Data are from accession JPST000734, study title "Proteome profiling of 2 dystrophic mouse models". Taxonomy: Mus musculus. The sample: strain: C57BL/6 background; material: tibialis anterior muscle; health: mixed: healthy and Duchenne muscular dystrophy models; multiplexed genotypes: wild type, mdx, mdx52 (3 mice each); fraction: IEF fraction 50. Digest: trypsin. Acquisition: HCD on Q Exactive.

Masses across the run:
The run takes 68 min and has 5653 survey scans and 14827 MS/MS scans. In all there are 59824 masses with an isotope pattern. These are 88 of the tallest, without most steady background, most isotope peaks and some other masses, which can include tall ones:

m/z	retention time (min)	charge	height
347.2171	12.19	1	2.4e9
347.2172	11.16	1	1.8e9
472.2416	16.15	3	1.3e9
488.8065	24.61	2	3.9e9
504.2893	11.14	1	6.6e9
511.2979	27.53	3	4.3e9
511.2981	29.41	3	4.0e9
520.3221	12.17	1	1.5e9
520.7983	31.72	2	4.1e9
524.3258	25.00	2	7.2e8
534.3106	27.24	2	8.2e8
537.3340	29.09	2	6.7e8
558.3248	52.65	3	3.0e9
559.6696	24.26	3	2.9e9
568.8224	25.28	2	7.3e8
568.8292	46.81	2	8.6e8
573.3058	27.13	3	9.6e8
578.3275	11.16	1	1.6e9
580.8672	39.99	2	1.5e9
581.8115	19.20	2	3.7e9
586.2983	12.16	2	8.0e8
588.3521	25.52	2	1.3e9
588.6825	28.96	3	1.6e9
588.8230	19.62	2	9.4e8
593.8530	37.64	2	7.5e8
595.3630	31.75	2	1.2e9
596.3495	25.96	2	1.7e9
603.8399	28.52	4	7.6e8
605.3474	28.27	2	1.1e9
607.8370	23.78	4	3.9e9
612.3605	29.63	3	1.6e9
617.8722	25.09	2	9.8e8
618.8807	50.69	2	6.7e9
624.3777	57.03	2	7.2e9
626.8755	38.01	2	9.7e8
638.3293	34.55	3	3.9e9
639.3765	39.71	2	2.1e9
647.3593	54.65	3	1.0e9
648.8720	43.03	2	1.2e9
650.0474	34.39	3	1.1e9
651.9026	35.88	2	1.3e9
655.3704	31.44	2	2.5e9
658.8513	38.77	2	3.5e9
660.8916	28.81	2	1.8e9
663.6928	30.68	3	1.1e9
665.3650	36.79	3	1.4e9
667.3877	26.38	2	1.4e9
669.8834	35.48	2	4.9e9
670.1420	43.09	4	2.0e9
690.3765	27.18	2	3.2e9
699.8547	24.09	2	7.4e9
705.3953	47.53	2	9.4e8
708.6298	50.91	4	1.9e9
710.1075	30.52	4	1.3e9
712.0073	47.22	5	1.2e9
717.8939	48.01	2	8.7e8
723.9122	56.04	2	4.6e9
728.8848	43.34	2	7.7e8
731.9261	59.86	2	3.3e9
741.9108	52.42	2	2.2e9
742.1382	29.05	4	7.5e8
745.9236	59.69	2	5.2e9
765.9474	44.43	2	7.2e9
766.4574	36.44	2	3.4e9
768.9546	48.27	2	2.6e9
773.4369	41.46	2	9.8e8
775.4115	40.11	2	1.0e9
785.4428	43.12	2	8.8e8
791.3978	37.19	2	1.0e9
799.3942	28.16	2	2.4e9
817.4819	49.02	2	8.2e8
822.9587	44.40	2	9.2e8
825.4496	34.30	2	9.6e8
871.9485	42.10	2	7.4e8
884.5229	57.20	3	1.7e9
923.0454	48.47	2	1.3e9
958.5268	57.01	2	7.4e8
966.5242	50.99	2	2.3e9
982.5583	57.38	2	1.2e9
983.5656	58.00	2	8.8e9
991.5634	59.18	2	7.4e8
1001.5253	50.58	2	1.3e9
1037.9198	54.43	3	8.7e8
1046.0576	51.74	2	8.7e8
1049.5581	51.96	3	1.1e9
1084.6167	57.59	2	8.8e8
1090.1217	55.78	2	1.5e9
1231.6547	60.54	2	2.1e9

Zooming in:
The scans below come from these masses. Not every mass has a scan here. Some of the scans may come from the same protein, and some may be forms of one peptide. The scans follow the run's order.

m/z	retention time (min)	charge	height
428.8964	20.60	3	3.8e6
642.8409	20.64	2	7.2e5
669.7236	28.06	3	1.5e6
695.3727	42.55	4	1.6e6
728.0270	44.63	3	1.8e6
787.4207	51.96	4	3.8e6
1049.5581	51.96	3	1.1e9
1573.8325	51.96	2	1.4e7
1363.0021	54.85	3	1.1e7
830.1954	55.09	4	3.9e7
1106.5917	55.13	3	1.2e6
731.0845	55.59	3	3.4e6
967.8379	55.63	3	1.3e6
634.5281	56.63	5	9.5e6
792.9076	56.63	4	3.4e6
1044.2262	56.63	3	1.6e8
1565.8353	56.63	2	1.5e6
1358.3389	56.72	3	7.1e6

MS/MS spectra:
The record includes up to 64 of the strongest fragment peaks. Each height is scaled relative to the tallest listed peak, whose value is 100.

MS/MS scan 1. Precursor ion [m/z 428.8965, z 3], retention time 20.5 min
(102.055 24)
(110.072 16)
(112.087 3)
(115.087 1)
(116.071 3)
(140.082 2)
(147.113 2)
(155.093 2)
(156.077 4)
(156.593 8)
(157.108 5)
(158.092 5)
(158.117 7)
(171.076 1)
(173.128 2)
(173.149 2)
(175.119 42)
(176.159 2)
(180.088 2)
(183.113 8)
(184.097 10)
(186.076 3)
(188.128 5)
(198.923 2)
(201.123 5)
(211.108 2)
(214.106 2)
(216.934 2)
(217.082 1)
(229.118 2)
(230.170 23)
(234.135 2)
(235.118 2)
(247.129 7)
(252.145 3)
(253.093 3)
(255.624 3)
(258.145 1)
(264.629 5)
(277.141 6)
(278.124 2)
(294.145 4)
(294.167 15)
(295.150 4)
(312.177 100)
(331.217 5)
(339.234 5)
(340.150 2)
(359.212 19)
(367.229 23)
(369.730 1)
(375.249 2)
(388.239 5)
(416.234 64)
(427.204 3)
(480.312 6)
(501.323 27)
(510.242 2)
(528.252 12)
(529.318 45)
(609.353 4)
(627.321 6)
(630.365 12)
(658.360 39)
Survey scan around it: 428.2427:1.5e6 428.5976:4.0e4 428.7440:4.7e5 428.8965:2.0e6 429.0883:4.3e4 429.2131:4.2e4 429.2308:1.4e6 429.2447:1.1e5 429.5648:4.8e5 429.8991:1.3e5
Top candidate: [+229.1629]-EGLEVTDHR
Confidence in the match: secure
Protein: Acetyl-CoA carboxylase 2 (Acacb, E9Q4Z2)
Peak identities: 102.055 = immonium E; 110.072 = immonium H; 112.087 = immonium R-NH3; 156.593 = y2++; 157.108 = y1-H2O+; 158.092 = y1-NH3+; 173.128 = VT-CO internal; 175.119 = y1+; 183.113 = VT-H2O internal; 201.123 = VT internal; 211.108 = EV-H2O internal; 214.106 = y3++; 217.082 = TD internal; 229.118 = EV internal; 230.170 = intact tag; 253.093 = DH internal; 255.624 = y4-H2O++; 264.629 = y4++; 294.167 = y2-H2O+; 295.150 = y2-NH3+; 312.177 = y2+; 331.217 = a1+; 359.212 = b1+; 388.239 = a2+; 416.234 = b2+; 427.204 = y3+; 501.323 = a3+; 510.242 = y4-H2O+; 528.252 = y4+; 529.318 = b3+; 627.321 = y5+; 630.365 = a4+; 658.360 = b4+

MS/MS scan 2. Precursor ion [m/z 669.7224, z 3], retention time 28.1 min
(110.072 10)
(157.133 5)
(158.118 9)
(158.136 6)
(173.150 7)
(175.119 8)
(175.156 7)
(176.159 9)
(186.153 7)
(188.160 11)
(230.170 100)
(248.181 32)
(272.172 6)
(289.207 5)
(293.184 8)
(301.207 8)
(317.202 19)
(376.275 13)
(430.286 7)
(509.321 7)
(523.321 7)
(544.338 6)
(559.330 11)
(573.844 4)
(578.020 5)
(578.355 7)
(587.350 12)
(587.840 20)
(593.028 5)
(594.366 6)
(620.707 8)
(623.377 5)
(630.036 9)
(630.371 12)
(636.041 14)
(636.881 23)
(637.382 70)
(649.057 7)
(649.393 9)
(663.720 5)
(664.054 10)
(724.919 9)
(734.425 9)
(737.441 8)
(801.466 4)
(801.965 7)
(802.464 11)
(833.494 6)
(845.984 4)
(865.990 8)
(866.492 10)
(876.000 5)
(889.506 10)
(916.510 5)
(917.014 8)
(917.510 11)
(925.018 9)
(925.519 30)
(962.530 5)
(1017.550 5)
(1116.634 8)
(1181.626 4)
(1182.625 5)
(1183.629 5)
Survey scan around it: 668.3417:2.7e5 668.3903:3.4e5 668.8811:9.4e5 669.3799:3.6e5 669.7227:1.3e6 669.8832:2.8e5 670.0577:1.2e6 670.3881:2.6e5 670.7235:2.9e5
Top candidate: [+229.1629]-SIEK[+229.1629]EEVK[+229.1629]EQT
Confidence in the match: probable
Protein: Interferon-induced protein with tetratricopeptide repeats 3 (Ifit3, Q64345)
Peak identities: 230.170 = intact tag; 289.207 = a1+; 317.202 = b1+; 430.286 = b2+; 523.321 = b5++; 559.330 = b3+; 587.840 = b6++; 637.382 = b7++; 663.720 = p-H2O+++; 664.054 = p-NH3+++; 724.919 = y8++; 734.425 = y4+; 833.494 = y5+; 845.984 = y10++; 962.530 = y6+

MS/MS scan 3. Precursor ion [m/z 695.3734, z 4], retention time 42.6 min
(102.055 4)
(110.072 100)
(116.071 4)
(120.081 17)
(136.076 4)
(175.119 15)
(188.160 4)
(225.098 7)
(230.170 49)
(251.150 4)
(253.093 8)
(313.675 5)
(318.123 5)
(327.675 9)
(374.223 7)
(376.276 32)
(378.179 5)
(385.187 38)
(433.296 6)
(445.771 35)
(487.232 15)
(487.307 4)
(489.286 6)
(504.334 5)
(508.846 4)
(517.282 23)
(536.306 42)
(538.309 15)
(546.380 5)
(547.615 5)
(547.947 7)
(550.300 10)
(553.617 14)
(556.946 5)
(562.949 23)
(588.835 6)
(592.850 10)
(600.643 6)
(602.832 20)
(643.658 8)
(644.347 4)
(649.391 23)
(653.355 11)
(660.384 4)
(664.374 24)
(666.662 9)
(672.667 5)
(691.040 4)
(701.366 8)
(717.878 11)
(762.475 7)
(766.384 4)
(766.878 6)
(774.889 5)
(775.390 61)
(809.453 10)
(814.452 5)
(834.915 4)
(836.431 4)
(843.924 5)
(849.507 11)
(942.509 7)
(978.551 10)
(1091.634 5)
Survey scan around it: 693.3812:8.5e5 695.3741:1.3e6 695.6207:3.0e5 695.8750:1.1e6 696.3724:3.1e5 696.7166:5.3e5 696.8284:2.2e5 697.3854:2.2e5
Top candidate: [+229.1629]-K[+229.1629]TSDANETEDHLESLIC[+57.0215]K[+229.1629] as its M+1 isotope
Confidence in the match: secure
Protein: Nuclear cap-binding protein subunit 1 (Ncbp1, Q3UYV9)
Peak identities: 102.055 = immonium E; 110.072 = immonium H; 225.098 = DH-CO internal; 230.170 = intact tag; 251.150 = HL internal; 253.093 = DH internal; 376.276 = y1+; 445.771 = b4++; 536.306 = y2+; 538.309 = b6++; 562.949 = b11+++; 600.643 = b12+++; 602.832 = b7++; 643.658 = b13+++; 644.347 = b8-H2O++; 649.391 = y3+; 653.355 = b8++; 672.667 = b14+++; 717.878 = b9++; 762.475 = y4+; 766.384 = b10-H2O++; 766.878 = b10-NH3++; 775.390 = b10++; 834.915 = b11-H2O++; 843.924 = b11++; 849.507 = y5+; 978.551 = y6+; 1091.634 = y7+

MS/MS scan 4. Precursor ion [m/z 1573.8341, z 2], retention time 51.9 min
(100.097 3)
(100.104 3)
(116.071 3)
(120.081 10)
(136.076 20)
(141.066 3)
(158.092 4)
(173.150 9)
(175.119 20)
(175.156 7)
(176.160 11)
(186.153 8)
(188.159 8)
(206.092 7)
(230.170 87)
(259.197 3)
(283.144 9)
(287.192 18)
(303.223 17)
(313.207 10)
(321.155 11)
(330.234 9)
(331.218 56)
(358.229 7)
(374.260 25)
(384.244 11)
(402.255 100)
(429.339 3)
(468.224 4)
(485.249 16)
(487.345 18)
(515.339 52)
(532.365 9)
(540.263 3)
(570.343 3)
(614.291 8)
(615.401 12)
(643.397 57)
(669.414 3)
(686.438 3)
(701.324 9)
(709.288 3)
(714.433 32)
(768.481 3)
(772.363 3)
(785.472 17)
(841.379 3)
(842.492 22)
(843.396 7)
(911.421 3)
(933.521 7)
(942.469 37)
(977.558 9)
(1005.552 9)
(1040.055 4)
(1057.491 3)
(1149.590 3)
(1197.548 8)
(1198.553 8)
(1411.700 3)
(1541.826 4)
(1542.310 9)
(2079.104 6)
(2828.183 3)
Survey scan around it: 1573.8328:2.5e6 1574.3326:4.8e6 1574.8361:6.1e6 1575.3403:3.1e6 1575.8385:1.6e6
Top candidate: [+229.1629]-TAIQAAGYPDK[+229.1629]VVIGM[+15.9949]DVAASEFYR
Confidence in the match: secure
Protein: Beta-enolase (Eno3, P21550)
Peak identities: 120.081 = immonium F; 136.076 = immonium Y; 158.092 = y1-NH3+; 175.119 = y1+; 230.170 = intact tag; 303.223 = a1+; 321.155 = y2-NH3+; 331.218 = b1+; 374.260 = a2+; 384.244 = b2-H2O+; 402.255 = b2+; 468.224 = y3-NH3+; 485.249 = y3+; 487.345 = a3+; 515.339 = b3+; 570.343 = PDK[+229.1629] internal; 614.291 = y4+; 615.401 = a4+; 643.397 = b4+; 669.414 = PDK[+229.1629]V internal; 686.438 = a5+; 701.324 = y5+; 714.433 = b5+; 768.481 = PDK[+229.1629]VV internal; 772.363 = y6+; 785.472 = b6+; 842.492 = b7+; 843.396 = y7+; 942.469 = y8+; 977.558 = a8+; 1005.552 = b8+; 1057.491 = y9+; 1197.548 = y11-CH4SO+; 1198.553 = y11-CH4SO+ M+1; 1541.826 = p-CH4SO++

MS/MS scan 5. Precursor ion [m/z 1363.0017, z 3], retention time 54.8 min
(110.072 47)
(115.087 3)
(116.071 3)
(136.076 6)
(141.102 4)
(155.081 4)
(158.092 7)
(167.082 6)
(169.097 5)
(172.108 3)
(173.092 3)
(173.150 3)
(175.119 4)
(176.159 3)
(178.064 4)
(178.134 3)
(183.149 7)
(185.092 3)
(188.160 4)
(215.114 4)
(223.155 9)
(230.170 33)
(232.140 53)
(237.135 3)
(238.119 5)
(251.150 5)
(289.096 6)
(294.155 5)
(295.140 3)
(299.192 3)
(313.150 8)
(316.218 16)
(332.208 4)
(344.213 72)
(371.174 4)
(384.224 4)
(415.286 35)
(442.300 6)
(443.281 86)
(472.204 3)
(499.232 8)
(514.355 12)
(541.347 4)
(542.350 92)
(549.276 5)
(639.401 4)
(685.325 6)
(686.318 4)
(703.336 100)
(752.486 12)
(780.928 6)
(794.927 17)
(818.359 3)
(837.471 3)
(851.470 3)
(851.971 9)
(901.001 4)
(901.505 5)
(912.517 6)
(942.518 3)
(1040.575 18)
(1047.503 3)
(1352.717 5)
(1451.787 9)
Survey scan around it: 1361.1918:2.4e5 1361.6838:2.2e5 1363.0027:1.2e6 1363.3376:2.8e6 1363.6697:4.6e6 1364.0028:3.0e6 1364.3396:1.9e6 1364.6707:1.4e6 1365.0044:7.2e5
Top candidate: [+229.1629]-NVVPIC[+57.0215]QPSAGVHIVM[+15.9949]PGYYSPENMGLLDPATSDGR
Confidence in the match: uncertain
Alternative assignments: [+229.1629]-NVVPIC[+57.0215]QPSAGVHIVMPGYYSPENM[+15.9949]GLLDPATSDGR - outside chance
The site of the modification is ambiguous.
Protein: Glycerol-3-phosphate dehydrogenase, mitochondrial (Gpd2, Q64521)
Peak identities, assuming the first: 110.072 = immonium H; 136.076 = immonium Y; 141.102 = PA-CO internal; 155.081 = PG internal; 158.092 = y1-NH3+; 167.082 = PS-H2O internal; 169.097 = PA internal; 173.092 = AT internal; 175.119 = y1+; 185.092 = PS internal; 215.114 = y2-NH3+; 223.155 = HI-CO internal; 230.170 = intact tag; 232.140 = y2+; 237.135 = VH internal; 251.150 = HI internal; 289.096 = C[+57.0215]Q internal; 294.155 = GVH internal; 295.140 = QPS-H2O internal; 313.150 = QPS internal; 316.218 = a1+; 344.213 = b1+; 371.174 = PIC[+57.0215] internal; 415.286 = a2+; 443.281 = b2+; 472.204 = PATSD internal; 499.232 = PIC[+57.0215]Q internal; 514.355 = a3+; 542.350 = b3+; 549.276 = PSAGVH internal; 639.401 = b4+; 685.325 = y7-H2O+; 703.336 = y7+; 752.486 = b5+; 794.927 = b13++; 818.359 = y8+; 851.470 = b14++; 901.001 = b15++; 901.505 = b15++ M+1; 912.517 = b6+; 1040.575 = b7+; 1352.717 = b11+; 1451.787 = b12+

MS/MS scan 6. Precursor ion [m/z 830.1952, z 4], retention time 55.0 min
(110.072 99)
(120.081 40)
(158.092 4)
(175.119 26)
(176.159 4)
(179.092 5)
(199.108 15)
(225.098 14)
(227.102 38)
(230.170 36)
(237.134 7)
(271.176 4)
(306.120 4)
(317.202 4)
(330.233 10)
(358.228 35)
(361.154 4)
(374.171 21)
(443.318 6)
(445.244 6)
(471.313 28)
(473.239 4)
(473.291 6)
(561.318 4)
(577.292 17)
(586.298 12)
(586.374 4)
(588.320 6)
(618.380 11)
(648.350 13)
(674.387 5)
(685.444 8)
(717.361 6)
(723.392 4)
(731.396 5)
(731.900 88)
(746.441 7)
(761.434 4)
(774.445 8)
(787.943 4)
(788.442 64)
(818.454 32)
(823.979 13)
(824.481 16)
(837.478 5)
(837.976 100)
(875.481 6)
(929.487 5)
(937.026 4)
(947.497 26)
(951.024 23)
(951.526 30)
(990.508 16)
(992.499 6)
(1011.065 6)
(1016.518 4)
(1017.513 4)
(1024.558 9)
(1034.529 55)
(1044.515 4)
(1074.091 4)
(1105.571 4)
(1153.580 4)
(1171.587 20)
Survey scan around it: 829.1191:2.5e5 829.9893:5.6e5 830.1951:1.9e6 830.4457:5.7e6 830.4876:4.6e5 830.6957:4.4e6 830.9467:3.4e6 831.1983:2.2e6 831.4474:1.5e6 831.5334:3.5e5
Top candidate: [+229.1629]-QIFQEDK[+229.1629]DLVPEFVHSEGLSC[+57.0215]LIR
Confidence in the match: secure
Protein: FH1/FH2 domain-containing protein 1 (Fhod1, Q6P9Q4)
Peak identities: 110.072 = immonium H; 120.081 = immonium F; 158.092 = y1-NH3+; 175.119 = y1+; 199.108 = PE-CO internal; 225.098 = HS internal; 227.102 = PE internal; 230.170 = intact tag; 237.134 = VH internal; 271.176 = y2-NH3+; 330.233 = a1+; 358.228 = b1+; 361.154 = LSC[+57.0215] internal; 374.171 = PEF internal; 443.318 = a2+; 471.313 = b2+; 473.239 = VPEF internal; 473.291 = DK[+229.1629] internal; 561.318 = y4+; 577.292 = y10-H2O++; 586.298 = y10++; 586.374 = K[+229.1629]DL internal; 588.320 = DK[+229.1629]D internal; 618.380 = b3+; 648.350 = y5+; 674.387 = b7++; 685.444 = K[+229.1629]DLV internal; 717.361 = EDK[+229.1629]D internal; 723.392 = b8-NH3++; 731.900 = b8++; 746.441 = b4+; 761.434 = y6+; 788.442 = b9++; 818.454 = y7+; 837.976 = b10++; 875.481 = b5+; 929.487 = y8-H2O+; 947.497 = y8+; 951.024 = b12++; 951.526 = b12++ M+1; 990.508 = b6+; 1016.518 = y9-H2O+; 1017.513 = y9-H2O+ M+1; 1024.558 = b13++; 1034.529 = y9+; 1074.091 = b14++; 1153.580 = y10-H2O+; 1171.587 = y10+

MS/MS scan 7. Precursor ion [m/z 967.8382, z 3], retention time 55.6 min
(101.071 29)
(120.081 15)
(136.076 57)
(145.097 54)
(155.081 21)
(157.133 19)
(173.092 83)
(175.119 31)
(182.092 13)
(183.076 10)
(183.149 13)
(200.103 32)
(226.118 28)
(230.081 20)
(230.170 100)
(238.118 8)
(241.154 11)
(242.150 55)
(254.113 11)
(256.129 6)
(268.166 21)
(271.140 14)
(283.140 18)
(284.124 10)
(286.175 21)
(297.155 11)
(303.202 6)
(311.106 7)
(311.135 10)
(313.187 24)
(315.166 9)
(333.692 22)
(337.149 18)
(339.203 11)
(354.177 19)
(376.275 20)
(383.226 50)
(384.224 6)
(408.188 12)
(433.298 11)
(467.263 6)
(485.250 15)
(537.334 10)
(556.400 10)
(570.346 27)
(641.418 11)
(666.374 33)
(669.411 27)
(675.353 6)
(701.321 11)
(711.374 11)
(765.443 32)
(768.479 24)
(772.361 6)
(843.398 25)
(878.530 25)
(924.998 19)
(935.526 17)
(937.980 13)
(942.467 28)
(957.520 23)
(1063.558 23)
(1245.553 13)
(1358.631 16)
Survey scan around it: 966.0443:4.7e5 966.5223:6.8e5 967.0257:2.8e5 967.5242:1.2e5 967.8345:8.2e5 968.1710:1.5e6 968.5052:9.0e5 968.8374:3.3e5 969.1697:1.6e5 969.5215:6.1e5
Compared with scan 4, the neutral mass is about 245.16 Da lighter. The peaks in common include scan 4's y1+, y3+, y5+, y6+, y7+ and y8+.
Top candidate: TAIQAAGYPDK[+229.1629]VVIGMDVAASEFYR
Confidence in the match: secure
Protein: Beta-enolase (Eno3, P21550)
Peak identities: 101.071 = immonium Q; 120.081 = immonium F; 136.076 = immonium Y; 145.097 = a2+; 155.081 = b2-H2O+; 173.092 = b2+; 175.119 = y1+; 200.103 = AAG internal; 230.170 = intact tag; 242.150 = VAA internal; 268.166 = b3-H2O+; 271.140 = QAA internal; 286.175 = b3+; 313.187 = AIQ internal; 384.224 = AIQA internal; 467.263 = b5-H2O+; 485.250 = y3+; 556.400 = K[+229.1629]VV internal; 570.346 = PDK[+229.1629] internal; 669.411 = PDK[+229.1629]V internal; 701.321 = y5+; 768.479 = PDK[+229.1629]VV internal; 772.361 = y6+; 843.398 = y7+; 942.467 = y8+; 957.520 = y15++; 1063.558 = y17++; 1245.553 = y11+; 1358.631 = y12+

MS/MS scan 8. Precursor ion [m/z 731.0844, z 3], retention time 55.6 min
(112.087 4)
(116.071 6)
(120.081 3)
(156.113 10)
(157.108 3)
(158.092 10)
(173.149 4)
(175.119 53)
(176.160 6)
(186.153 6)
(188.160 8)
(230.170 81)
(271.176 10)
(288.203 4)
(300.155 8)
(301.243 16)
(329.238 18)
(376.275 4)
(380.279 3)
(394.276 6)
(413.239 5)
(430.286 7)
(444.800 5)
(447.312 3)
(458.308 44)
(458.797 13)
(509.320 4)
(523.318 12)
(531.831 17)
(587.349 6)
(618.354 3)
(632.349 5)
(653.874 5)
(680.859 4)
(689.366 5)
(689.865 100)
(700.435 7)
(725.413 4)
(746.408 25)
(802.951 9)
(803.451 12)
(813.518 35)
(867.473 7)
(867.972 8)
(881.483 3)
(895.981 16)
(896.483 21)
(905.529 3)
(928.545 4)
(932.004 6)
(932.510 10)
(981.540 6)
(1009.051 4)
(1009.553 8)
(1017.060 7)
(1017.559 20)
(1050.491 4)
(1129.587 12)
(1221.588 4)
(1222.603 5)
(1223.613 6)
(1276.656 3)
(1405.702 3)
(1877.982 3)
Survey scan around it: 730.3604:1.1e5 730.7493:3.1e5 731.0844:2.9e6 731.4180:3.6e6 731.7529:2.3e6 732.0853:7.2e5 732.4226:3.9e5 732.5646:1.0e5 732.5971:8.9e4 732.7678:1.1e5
Top candidate: [+229.1629]-VTK[+229.1629]EEW[+31.9898]DIIEGLIR
Confidence in the match: probable
Protein: 2,4-dienoyl-CoA reductase [(3E)-enoyl-CoA-producing], mitochondrial (Decr1, Q9CQ62)
Peak identities: 112.087 = immonium R-NH3; 157.108 = y1-H2O+; 158.092 = y1-NH3+; 175.119 = y1+; 230.170 = intact tag; 271.176 = y2-NH3+; 288.203 = y2+; 300.155 = IEG internal; 301.243 = a1+; 329.238 = b1+; 394.276 = b3++; 413.239 = IIEG internal; 430.286 = b2+; 458.308 = y4+; 458.797 = b4++; 523.318 = b5++; 587.349 = y5+; 632.349 = b6++; 680.859 = b7-H2O++; 689.865 = b7++; 700.435 = y6+; 725.413 = p-NH3+++; 746.408 = b8++; 802.951 = b9++; 803.451 = b9++ M+1; 813.518 = y7+; 867.473 = b10++; 867.972 = b10++ M+1; 881.483 = y12++; 895.981 = b11++; 896.483 = b11++ M+1; 928.545 = y8+; 932.004 = y13++; 932.510 = y13++ M+1; 1129.587 = y9-NH3+

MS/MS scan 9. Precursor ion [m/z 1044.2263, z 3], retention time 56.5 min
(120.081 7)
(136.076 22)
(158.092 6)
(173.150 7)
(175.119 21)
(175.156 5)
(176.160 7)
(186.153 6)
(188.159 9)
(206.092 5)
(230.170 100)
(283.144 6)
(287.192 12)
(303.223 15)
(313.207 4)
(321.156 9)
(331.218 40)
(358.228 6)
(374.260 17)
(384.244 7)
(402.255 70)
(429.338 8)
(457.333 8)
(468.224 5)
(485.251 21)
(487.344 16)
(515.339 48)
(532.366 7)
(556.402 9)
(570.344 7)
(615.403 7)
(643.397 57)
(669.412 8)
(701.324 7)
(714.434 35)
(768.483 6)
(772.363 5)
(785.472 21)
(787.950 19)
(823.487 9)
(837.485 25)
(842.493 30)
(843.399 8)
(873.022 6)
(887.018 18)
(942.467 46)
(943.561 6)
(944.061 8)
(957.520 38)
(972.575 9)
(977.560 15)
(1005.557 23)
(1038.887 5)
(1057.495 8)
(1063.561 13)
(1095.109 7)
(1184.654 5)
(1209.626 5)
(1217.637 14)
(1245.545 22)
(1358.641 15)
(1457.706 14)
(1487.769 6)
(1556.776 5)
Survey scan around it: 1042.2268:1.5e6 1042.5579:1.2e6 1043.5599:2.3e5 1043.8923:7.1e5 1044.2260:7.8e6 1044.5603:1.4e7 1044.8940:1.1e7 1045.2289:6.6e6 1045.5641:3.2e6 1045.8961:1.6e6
Compared with scan 7, the neutral mass is about 229.16 Da heavier. Recurring here: scan 7's y5+, y6+, y7+, y8+, y11+, y12+, y15++ and y17++. Moved by the same mass: that scan's b2+ to 402.255, b3+ to 515.339.
Top candidate: [+229.1629]-TAIQAAGYPDK[+229.1629]VVIGMDVAASEFYR
Confidence in the match: secure
Protein: Beta-enolase (Eno3, P21550)
Peak identities: 120.081 = immonium F; 136.076 = immonium Y; 158.092 = y1-NH3+; 175.119 = y1+; 230.170 = intact tag; 303.223 = a1+; 321.156 = y2-NH3+; 331.218 = b1+; 374.260 = a2+; 384.244 = b2-H2O+; 402.255 = b2+; 429.338 = K[+229.1629]V-CO internal; 457.333 = K[+229.1629]V internal; 468.224 = y3-NH3+; 485.251 = y3+; 487.344 = a3+; 515.339 = b3+; 556.402 = K[+229.1629]VV internal; 570.344 = PDK[+229.1629] internal; 615.403 = a4+; 643.397 = b4+; 669.412 = PDK[+229.1629]V internal; 701.324 = y5+; 714.434 = b5+; 768.483 = PDK[+229.1629]VV internal; 772.363 = y6+; 785.472 = b6+; 787.950 = b11++; 837.485 = b12++; 842.493 = b7+; 843.399 = y7+; 887.018 = b13++; 942.467 = y8+; 943.561 = b14++; 944.061 = b14++ M+1; 957.520 = y15++; 977.560 = a8+; 1005.557 = b8+; 1057.495 = y9+; 1063.561 = y17++; 1095.109 = b17++; 1217.637 = b10+; 1245.545 = y11+; 1358.641 = y12+; 1457.706 = y13+; 1556.776 = y14+

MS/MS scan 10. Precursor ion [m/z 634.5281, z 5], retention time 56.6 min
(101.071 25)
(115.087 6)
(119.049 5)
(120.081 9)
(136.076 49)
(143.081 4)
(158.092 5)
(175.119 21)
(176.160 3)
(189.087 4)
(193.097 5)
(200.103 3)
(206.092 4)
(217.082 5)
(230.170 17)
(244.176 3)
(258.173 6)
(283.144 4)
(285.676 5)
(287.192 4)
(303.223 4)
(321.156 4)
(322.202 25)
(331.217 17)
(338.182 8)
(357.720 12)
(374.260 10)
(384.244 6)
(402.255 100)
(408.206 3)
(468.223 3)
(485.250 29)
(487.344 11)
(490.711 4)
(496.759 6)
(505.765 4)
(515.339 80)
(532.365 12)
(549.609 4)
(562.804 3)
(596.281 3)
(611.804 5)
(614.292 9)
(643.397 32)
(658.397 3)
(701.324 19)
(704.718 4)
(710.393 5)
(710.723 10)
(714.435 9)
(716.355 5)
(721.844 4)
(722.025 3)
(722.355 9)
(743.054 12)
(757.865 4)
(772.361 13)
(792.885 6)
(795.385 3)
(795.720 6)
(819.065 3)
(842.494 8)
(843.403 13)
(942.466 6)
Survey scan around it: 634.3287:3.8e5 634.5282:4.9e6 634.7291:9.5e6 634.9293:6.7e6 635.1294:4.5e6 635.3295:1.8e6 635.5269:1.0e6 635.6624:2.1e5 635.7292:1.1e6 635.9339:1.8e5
Against scan 9, this peptide measures about 37.95 Da heavier. Shared peaks include that scan's b5+, b7+, y1+, y3+, y5+, y6+, y7+ and y8+.
Top candidate: [+229.1629]-TAIQAAGYPDK[+229.1629]VVIGMDVAASEFYR + a calcium ion in place of two protons (+37.947 Da) (site open)
Confidence in the match: probable
Protein: Beta-enolase (Eno3, P21550)
Peak identities: 101.071 = immonium Q; 115.087 = AA-CO internal; 120.081 = immonium F; 136.076 = immonium Y; 143.081 = AA internal; 158.092 = y1-NH3+; 175.119 = y1+; 189.087 = SE-CO internal; 200.103 = QA internal; 217.082 = SE internal; 230.170 = intact tag; 303.223 = a1+; 321.156 = y2-NH3+; 331.217 = b1+; 338.182 = y2+; 374.260 = a2+; 384.244 = b2-H2O+; 402.255 = b2+; 468.223 = y3-NH3+; 485.250 = y3+; 487.344 = a3+; 515.339 = b3+; 596.281 = y4-H2O+; 614.292 = y4+; 643.397 = b4+; 701.324 = y5+; 714.435 = b5+; 722.025 = y17+++; 772.361 = y6+; 795.385 = y19+++; 795.720 = y19+++ M+1; 819.065 = y20+++; 842.494 = b7+; 843.403 = y7+; 942.466 = y8+

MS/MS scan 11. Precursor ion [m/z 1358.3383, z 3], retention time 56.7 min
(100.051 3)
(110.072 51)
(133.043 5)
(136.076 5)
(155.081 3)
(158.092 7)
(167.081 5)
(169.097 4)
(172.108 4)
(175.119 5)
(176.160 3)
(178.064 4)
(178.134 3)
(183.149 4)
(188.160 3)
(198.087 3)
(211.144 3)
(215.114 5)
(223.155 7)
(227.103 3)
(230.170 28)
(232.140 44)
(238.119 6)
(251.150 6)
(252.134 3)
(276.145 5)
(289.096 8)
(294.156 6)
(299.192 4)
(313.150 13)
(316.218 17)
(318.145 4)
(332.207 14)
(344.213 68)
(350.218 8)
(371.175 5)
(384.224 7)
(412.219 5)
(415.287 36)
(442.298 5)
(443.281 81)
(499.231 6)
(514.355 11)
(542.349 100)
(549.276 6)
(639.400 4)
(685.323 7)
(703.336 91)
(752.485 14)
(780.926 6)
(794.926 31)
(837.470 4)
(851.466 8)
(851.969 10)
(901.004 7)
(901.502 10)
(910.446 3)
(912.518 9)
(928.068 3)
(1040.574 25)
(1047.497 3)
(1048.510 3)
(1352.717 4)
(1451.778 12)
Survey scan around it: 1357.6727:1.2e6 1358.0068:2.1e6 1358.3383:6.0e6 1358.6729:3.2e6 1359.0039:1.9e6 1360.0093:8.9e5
Top candidate: [+229.1629]-NVVPIC[+57.0215]QPSAGVHIVMPGYYSPENMGLLDPATSDGR as its M+2 isotope
Confidence in the match: probable
Protein: Glycerol-3-phosphate dehydrogenase, mitochondrial (Gpd2, Q64521)
Peak identities: 110.072 = immonium H; 133.043 = immonium C(cam); 136.076 = immonium Y; 155.081 = PG internal; 158.092 = y1-NH3+; 169.097 = PA internal; 175.119 = y1+; 183.149 = PI-CO internal; 211.144 = PI internal; 215.114 = y2-NH3+; 223.155 = HI-CO internal; 227.103 = PE internal; 230.170 = intact tag; 232.140 = y2+; 251.150 = HI internal; 289.096 = C[+57.0215]Q internal; 294.156 = GVH internal; 313.150 = QPS internal; 316.218 = a1+; 318.145 = PGY internal; 344.213 = b1+; 350.218 = VHI internal; 371.175 = PIC[+57.0215] internal; 412.219 = PSAGV internal; 415.287 = a2+; 443.281 = b2+; 499.231 = PIC[+57.0215]Q internal; 514.355 = a3+; 542.349 = b3+; 549.276 = PSAGVH internal; 639.400 = b4+; 685.323 = y7-H2O+; 703.336 = y7+; 752.485 = b5+; 794.926 = b13++; 851.466 = b14++; 851.969 = b14++ M+1; 901.004 = b15++; 901.502 = b15++ M+1; 912.518 = b6+; 1040.574 = b7+; 1352.717 = b11+; 1451.778 = b12+

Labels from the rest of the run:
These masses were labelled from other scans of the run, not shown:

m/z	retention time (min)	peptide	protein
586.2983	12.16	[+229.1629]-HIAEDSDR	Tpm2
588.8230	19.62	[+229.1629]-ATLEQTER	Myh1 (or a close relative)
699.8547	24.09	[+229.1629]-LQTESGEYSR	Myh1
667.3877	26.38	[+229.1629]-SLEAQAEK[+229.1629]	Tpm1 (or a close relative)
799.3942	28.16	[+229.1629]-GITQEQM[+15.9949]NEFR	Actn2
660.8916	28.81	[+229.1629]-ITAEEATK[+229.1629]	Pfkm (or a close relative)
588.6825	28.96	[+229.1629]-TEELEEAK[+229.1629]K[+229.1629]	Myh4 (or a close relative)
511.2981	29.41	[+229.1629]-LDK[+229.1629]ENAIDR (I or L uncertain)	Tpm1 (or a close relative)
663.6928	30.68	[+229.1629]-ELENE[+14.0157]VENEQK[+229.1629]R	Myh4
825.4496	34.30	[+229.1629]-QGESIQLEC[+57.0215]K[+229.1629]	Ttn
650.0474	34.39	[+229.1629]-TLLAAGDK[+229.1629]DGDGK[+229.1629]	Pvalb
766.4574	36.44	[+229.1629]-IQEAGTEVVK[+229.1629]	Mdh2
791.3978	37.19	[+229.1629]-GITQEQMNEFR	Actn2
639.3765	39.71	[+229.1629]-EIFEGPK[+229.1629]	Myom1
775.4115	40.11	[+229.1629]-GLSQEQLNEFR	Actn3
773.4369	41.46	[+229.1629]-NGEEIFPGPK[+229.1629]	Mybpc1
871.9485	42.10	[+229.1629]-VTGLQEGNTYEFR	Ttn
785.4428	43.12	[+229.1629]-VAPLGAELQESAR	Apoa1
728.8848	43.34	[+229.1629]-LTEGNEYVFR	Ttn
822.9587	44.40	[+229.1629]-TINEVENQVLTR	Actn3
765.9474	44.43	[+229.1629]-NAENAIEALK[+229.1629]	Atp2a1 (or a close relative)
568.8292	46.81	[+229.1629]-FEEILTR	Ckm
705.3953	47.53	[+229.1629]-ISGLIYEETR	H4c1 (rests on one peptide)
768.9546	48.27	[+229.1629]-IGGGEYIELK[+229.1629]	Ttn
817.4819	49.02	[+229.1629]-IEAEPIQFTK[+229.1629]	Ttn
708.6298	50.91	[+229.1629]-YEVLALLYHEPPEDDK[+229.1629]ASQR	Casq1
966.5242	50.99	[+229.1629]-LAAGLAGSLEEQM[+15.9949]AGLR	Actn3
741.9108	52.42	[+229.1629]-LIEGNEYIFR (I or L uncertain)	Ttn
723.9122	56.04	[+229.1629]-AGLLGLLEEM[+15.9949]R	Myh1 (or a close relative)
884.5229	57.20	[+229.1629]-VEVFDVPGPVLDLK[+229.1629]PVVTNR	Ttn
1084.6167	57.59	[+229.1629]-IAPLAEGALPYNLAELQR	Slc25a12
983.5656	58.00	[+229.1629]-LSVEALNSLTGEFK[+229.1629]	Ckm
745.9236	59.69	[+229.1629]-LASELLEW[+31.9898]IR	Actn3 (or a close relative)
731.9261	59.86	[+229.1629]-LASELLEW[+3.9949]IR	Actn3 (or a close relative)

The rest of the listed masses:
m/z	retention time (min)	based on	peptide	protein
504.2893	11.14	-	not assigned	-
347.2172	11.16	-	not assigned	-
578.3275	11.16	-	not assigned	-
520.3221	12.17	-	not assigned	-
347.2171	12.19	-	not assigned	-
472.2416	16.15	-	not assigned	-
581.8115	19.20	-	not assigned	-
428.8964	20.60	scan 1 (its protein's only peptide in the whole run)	[+229.1629]-EGLEVTDHR	Acacb (rests on one peptide)
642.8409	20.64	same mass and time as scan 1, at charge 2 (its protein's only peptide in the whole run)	[+229.1629]-EGLEVTDHR	Acacb (rests on one peptide)
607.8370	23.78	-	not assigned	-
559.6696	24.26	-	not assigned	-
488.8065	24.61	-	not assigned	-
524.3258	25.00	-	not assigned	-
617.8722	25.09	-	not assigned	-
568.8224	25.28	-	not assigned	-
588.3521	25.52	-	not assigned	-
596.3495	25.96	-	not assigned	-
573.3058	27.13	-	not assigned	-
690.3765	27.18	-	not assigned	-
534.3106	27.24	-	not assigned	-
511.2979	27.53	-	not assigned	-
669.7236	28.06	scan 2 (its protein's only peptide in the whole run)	[+229.1629]-SIEK[+229.1629]EEVK[+229.1629]EQT	Ifit3 (rests on one peptide)
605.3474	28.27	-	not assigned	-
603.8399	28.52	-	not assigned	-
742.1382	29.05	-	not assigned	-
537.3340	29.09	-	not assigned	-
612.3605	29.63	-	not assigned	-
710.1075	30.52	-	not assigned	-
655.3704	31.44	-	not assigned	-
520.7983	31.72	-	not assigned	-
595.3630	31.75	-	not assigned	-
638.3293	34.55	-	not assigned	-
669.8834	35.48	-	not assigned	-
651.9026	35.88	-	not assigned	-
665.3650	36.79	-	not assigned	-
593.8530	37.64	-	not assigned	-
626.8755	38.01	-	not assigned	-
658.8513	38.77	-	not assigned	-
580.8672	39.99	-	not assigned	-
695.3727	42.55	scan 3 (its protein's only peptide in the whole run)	[+229.1629]-K[+229.1629]TSDANETEDHLESLIC[+57.0215]K[+229.1629] as its M+1 isotope	Ncbp1 (rests on one peptide)
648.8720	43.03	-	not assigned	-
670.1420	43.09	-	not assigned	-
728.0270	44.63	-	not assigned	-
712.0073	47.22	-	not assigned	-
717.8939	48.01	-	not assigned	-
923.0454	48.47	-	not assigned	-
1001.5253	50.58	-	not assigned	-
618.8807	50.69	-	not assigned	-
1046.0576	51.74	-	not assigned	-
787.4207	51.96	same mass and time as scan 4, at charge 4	[+229.1629]-TAIQAAGYPDK[+229.1629]VVIGM[+15.9949]DVAASEFYR	Eno3
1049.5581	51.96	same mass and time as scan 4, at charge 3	[+229.1629]-TAIQAAGYPDK[+229.1629]VVIGM[+15.9949]DVAASEFYR	Eno3
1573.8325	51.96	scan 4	[+229.1629]-TAIQAAGYPDK[+229.1629]VVIGM[+15.9949]DVAASEFYR	Eno3
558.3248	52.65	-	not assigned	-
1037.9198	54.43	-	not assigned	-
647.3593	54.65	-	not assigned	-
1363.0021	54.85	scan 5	[+229.1629]-NVVPIC[+57.0215]QPSAGVHIVM[+15.9949]PGYYSPENMGLLDPATSDGR (site uncertain)	Gpd2
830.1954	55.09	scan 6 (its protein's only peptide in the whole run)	[+229.1629]-QIFQEDK[+229.1629]DLVPEFVHSEGLSC[+57.0215]LIR	Fhod1 (rests on one peptide)
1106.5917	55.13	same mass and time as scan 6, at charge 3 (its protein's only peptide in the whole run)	[+229.1629]-QIFQEDK[+229.1629]DLVPEFVHSEGLSC[+57.0215]LIR	Fhod1 (rests on one peptide)
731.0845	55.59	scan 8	[+229.1629]-VTK[+229.1629]EEW[+31.9898]DIIEGLIR	Decr1
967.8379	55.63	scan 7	TAIQAAGYPDK[+229.1629]VVIGMDVAASEFYR	Eno3
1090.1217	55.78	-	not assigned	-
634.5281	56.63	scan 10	[+229.1629]-TAIQAAGYPDK[+229.1629]VVIGMDVAASEFYR + a calcium ion in place of two protons (+37.947 Da) (site open)	Eno3
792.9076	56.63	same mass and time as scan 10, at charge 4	[+229.1629]-TAIQAAGYPDK[+229.1629]VVIGMDVAASEFYR + a calcium ion in place of two protons (+37.947 Da) (site open)	Eno3
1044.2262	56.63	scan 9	[+229.1629]-TAIQAAGYPDK[+229.1629]VVIGMDVAASEFYR	Eno3
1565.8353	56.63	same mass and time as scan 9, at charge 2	[+229.1629]-TAIQAAGYPDK[+229.1629]VVIGMDVAASEFYR	Eno3
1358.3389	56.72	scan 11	[+229.1629]-NVVPIC[+57.0215]QPSAGVHIVMPGYYSPENMGLLDPATSDGR as its M+2 isotope	Gpd2
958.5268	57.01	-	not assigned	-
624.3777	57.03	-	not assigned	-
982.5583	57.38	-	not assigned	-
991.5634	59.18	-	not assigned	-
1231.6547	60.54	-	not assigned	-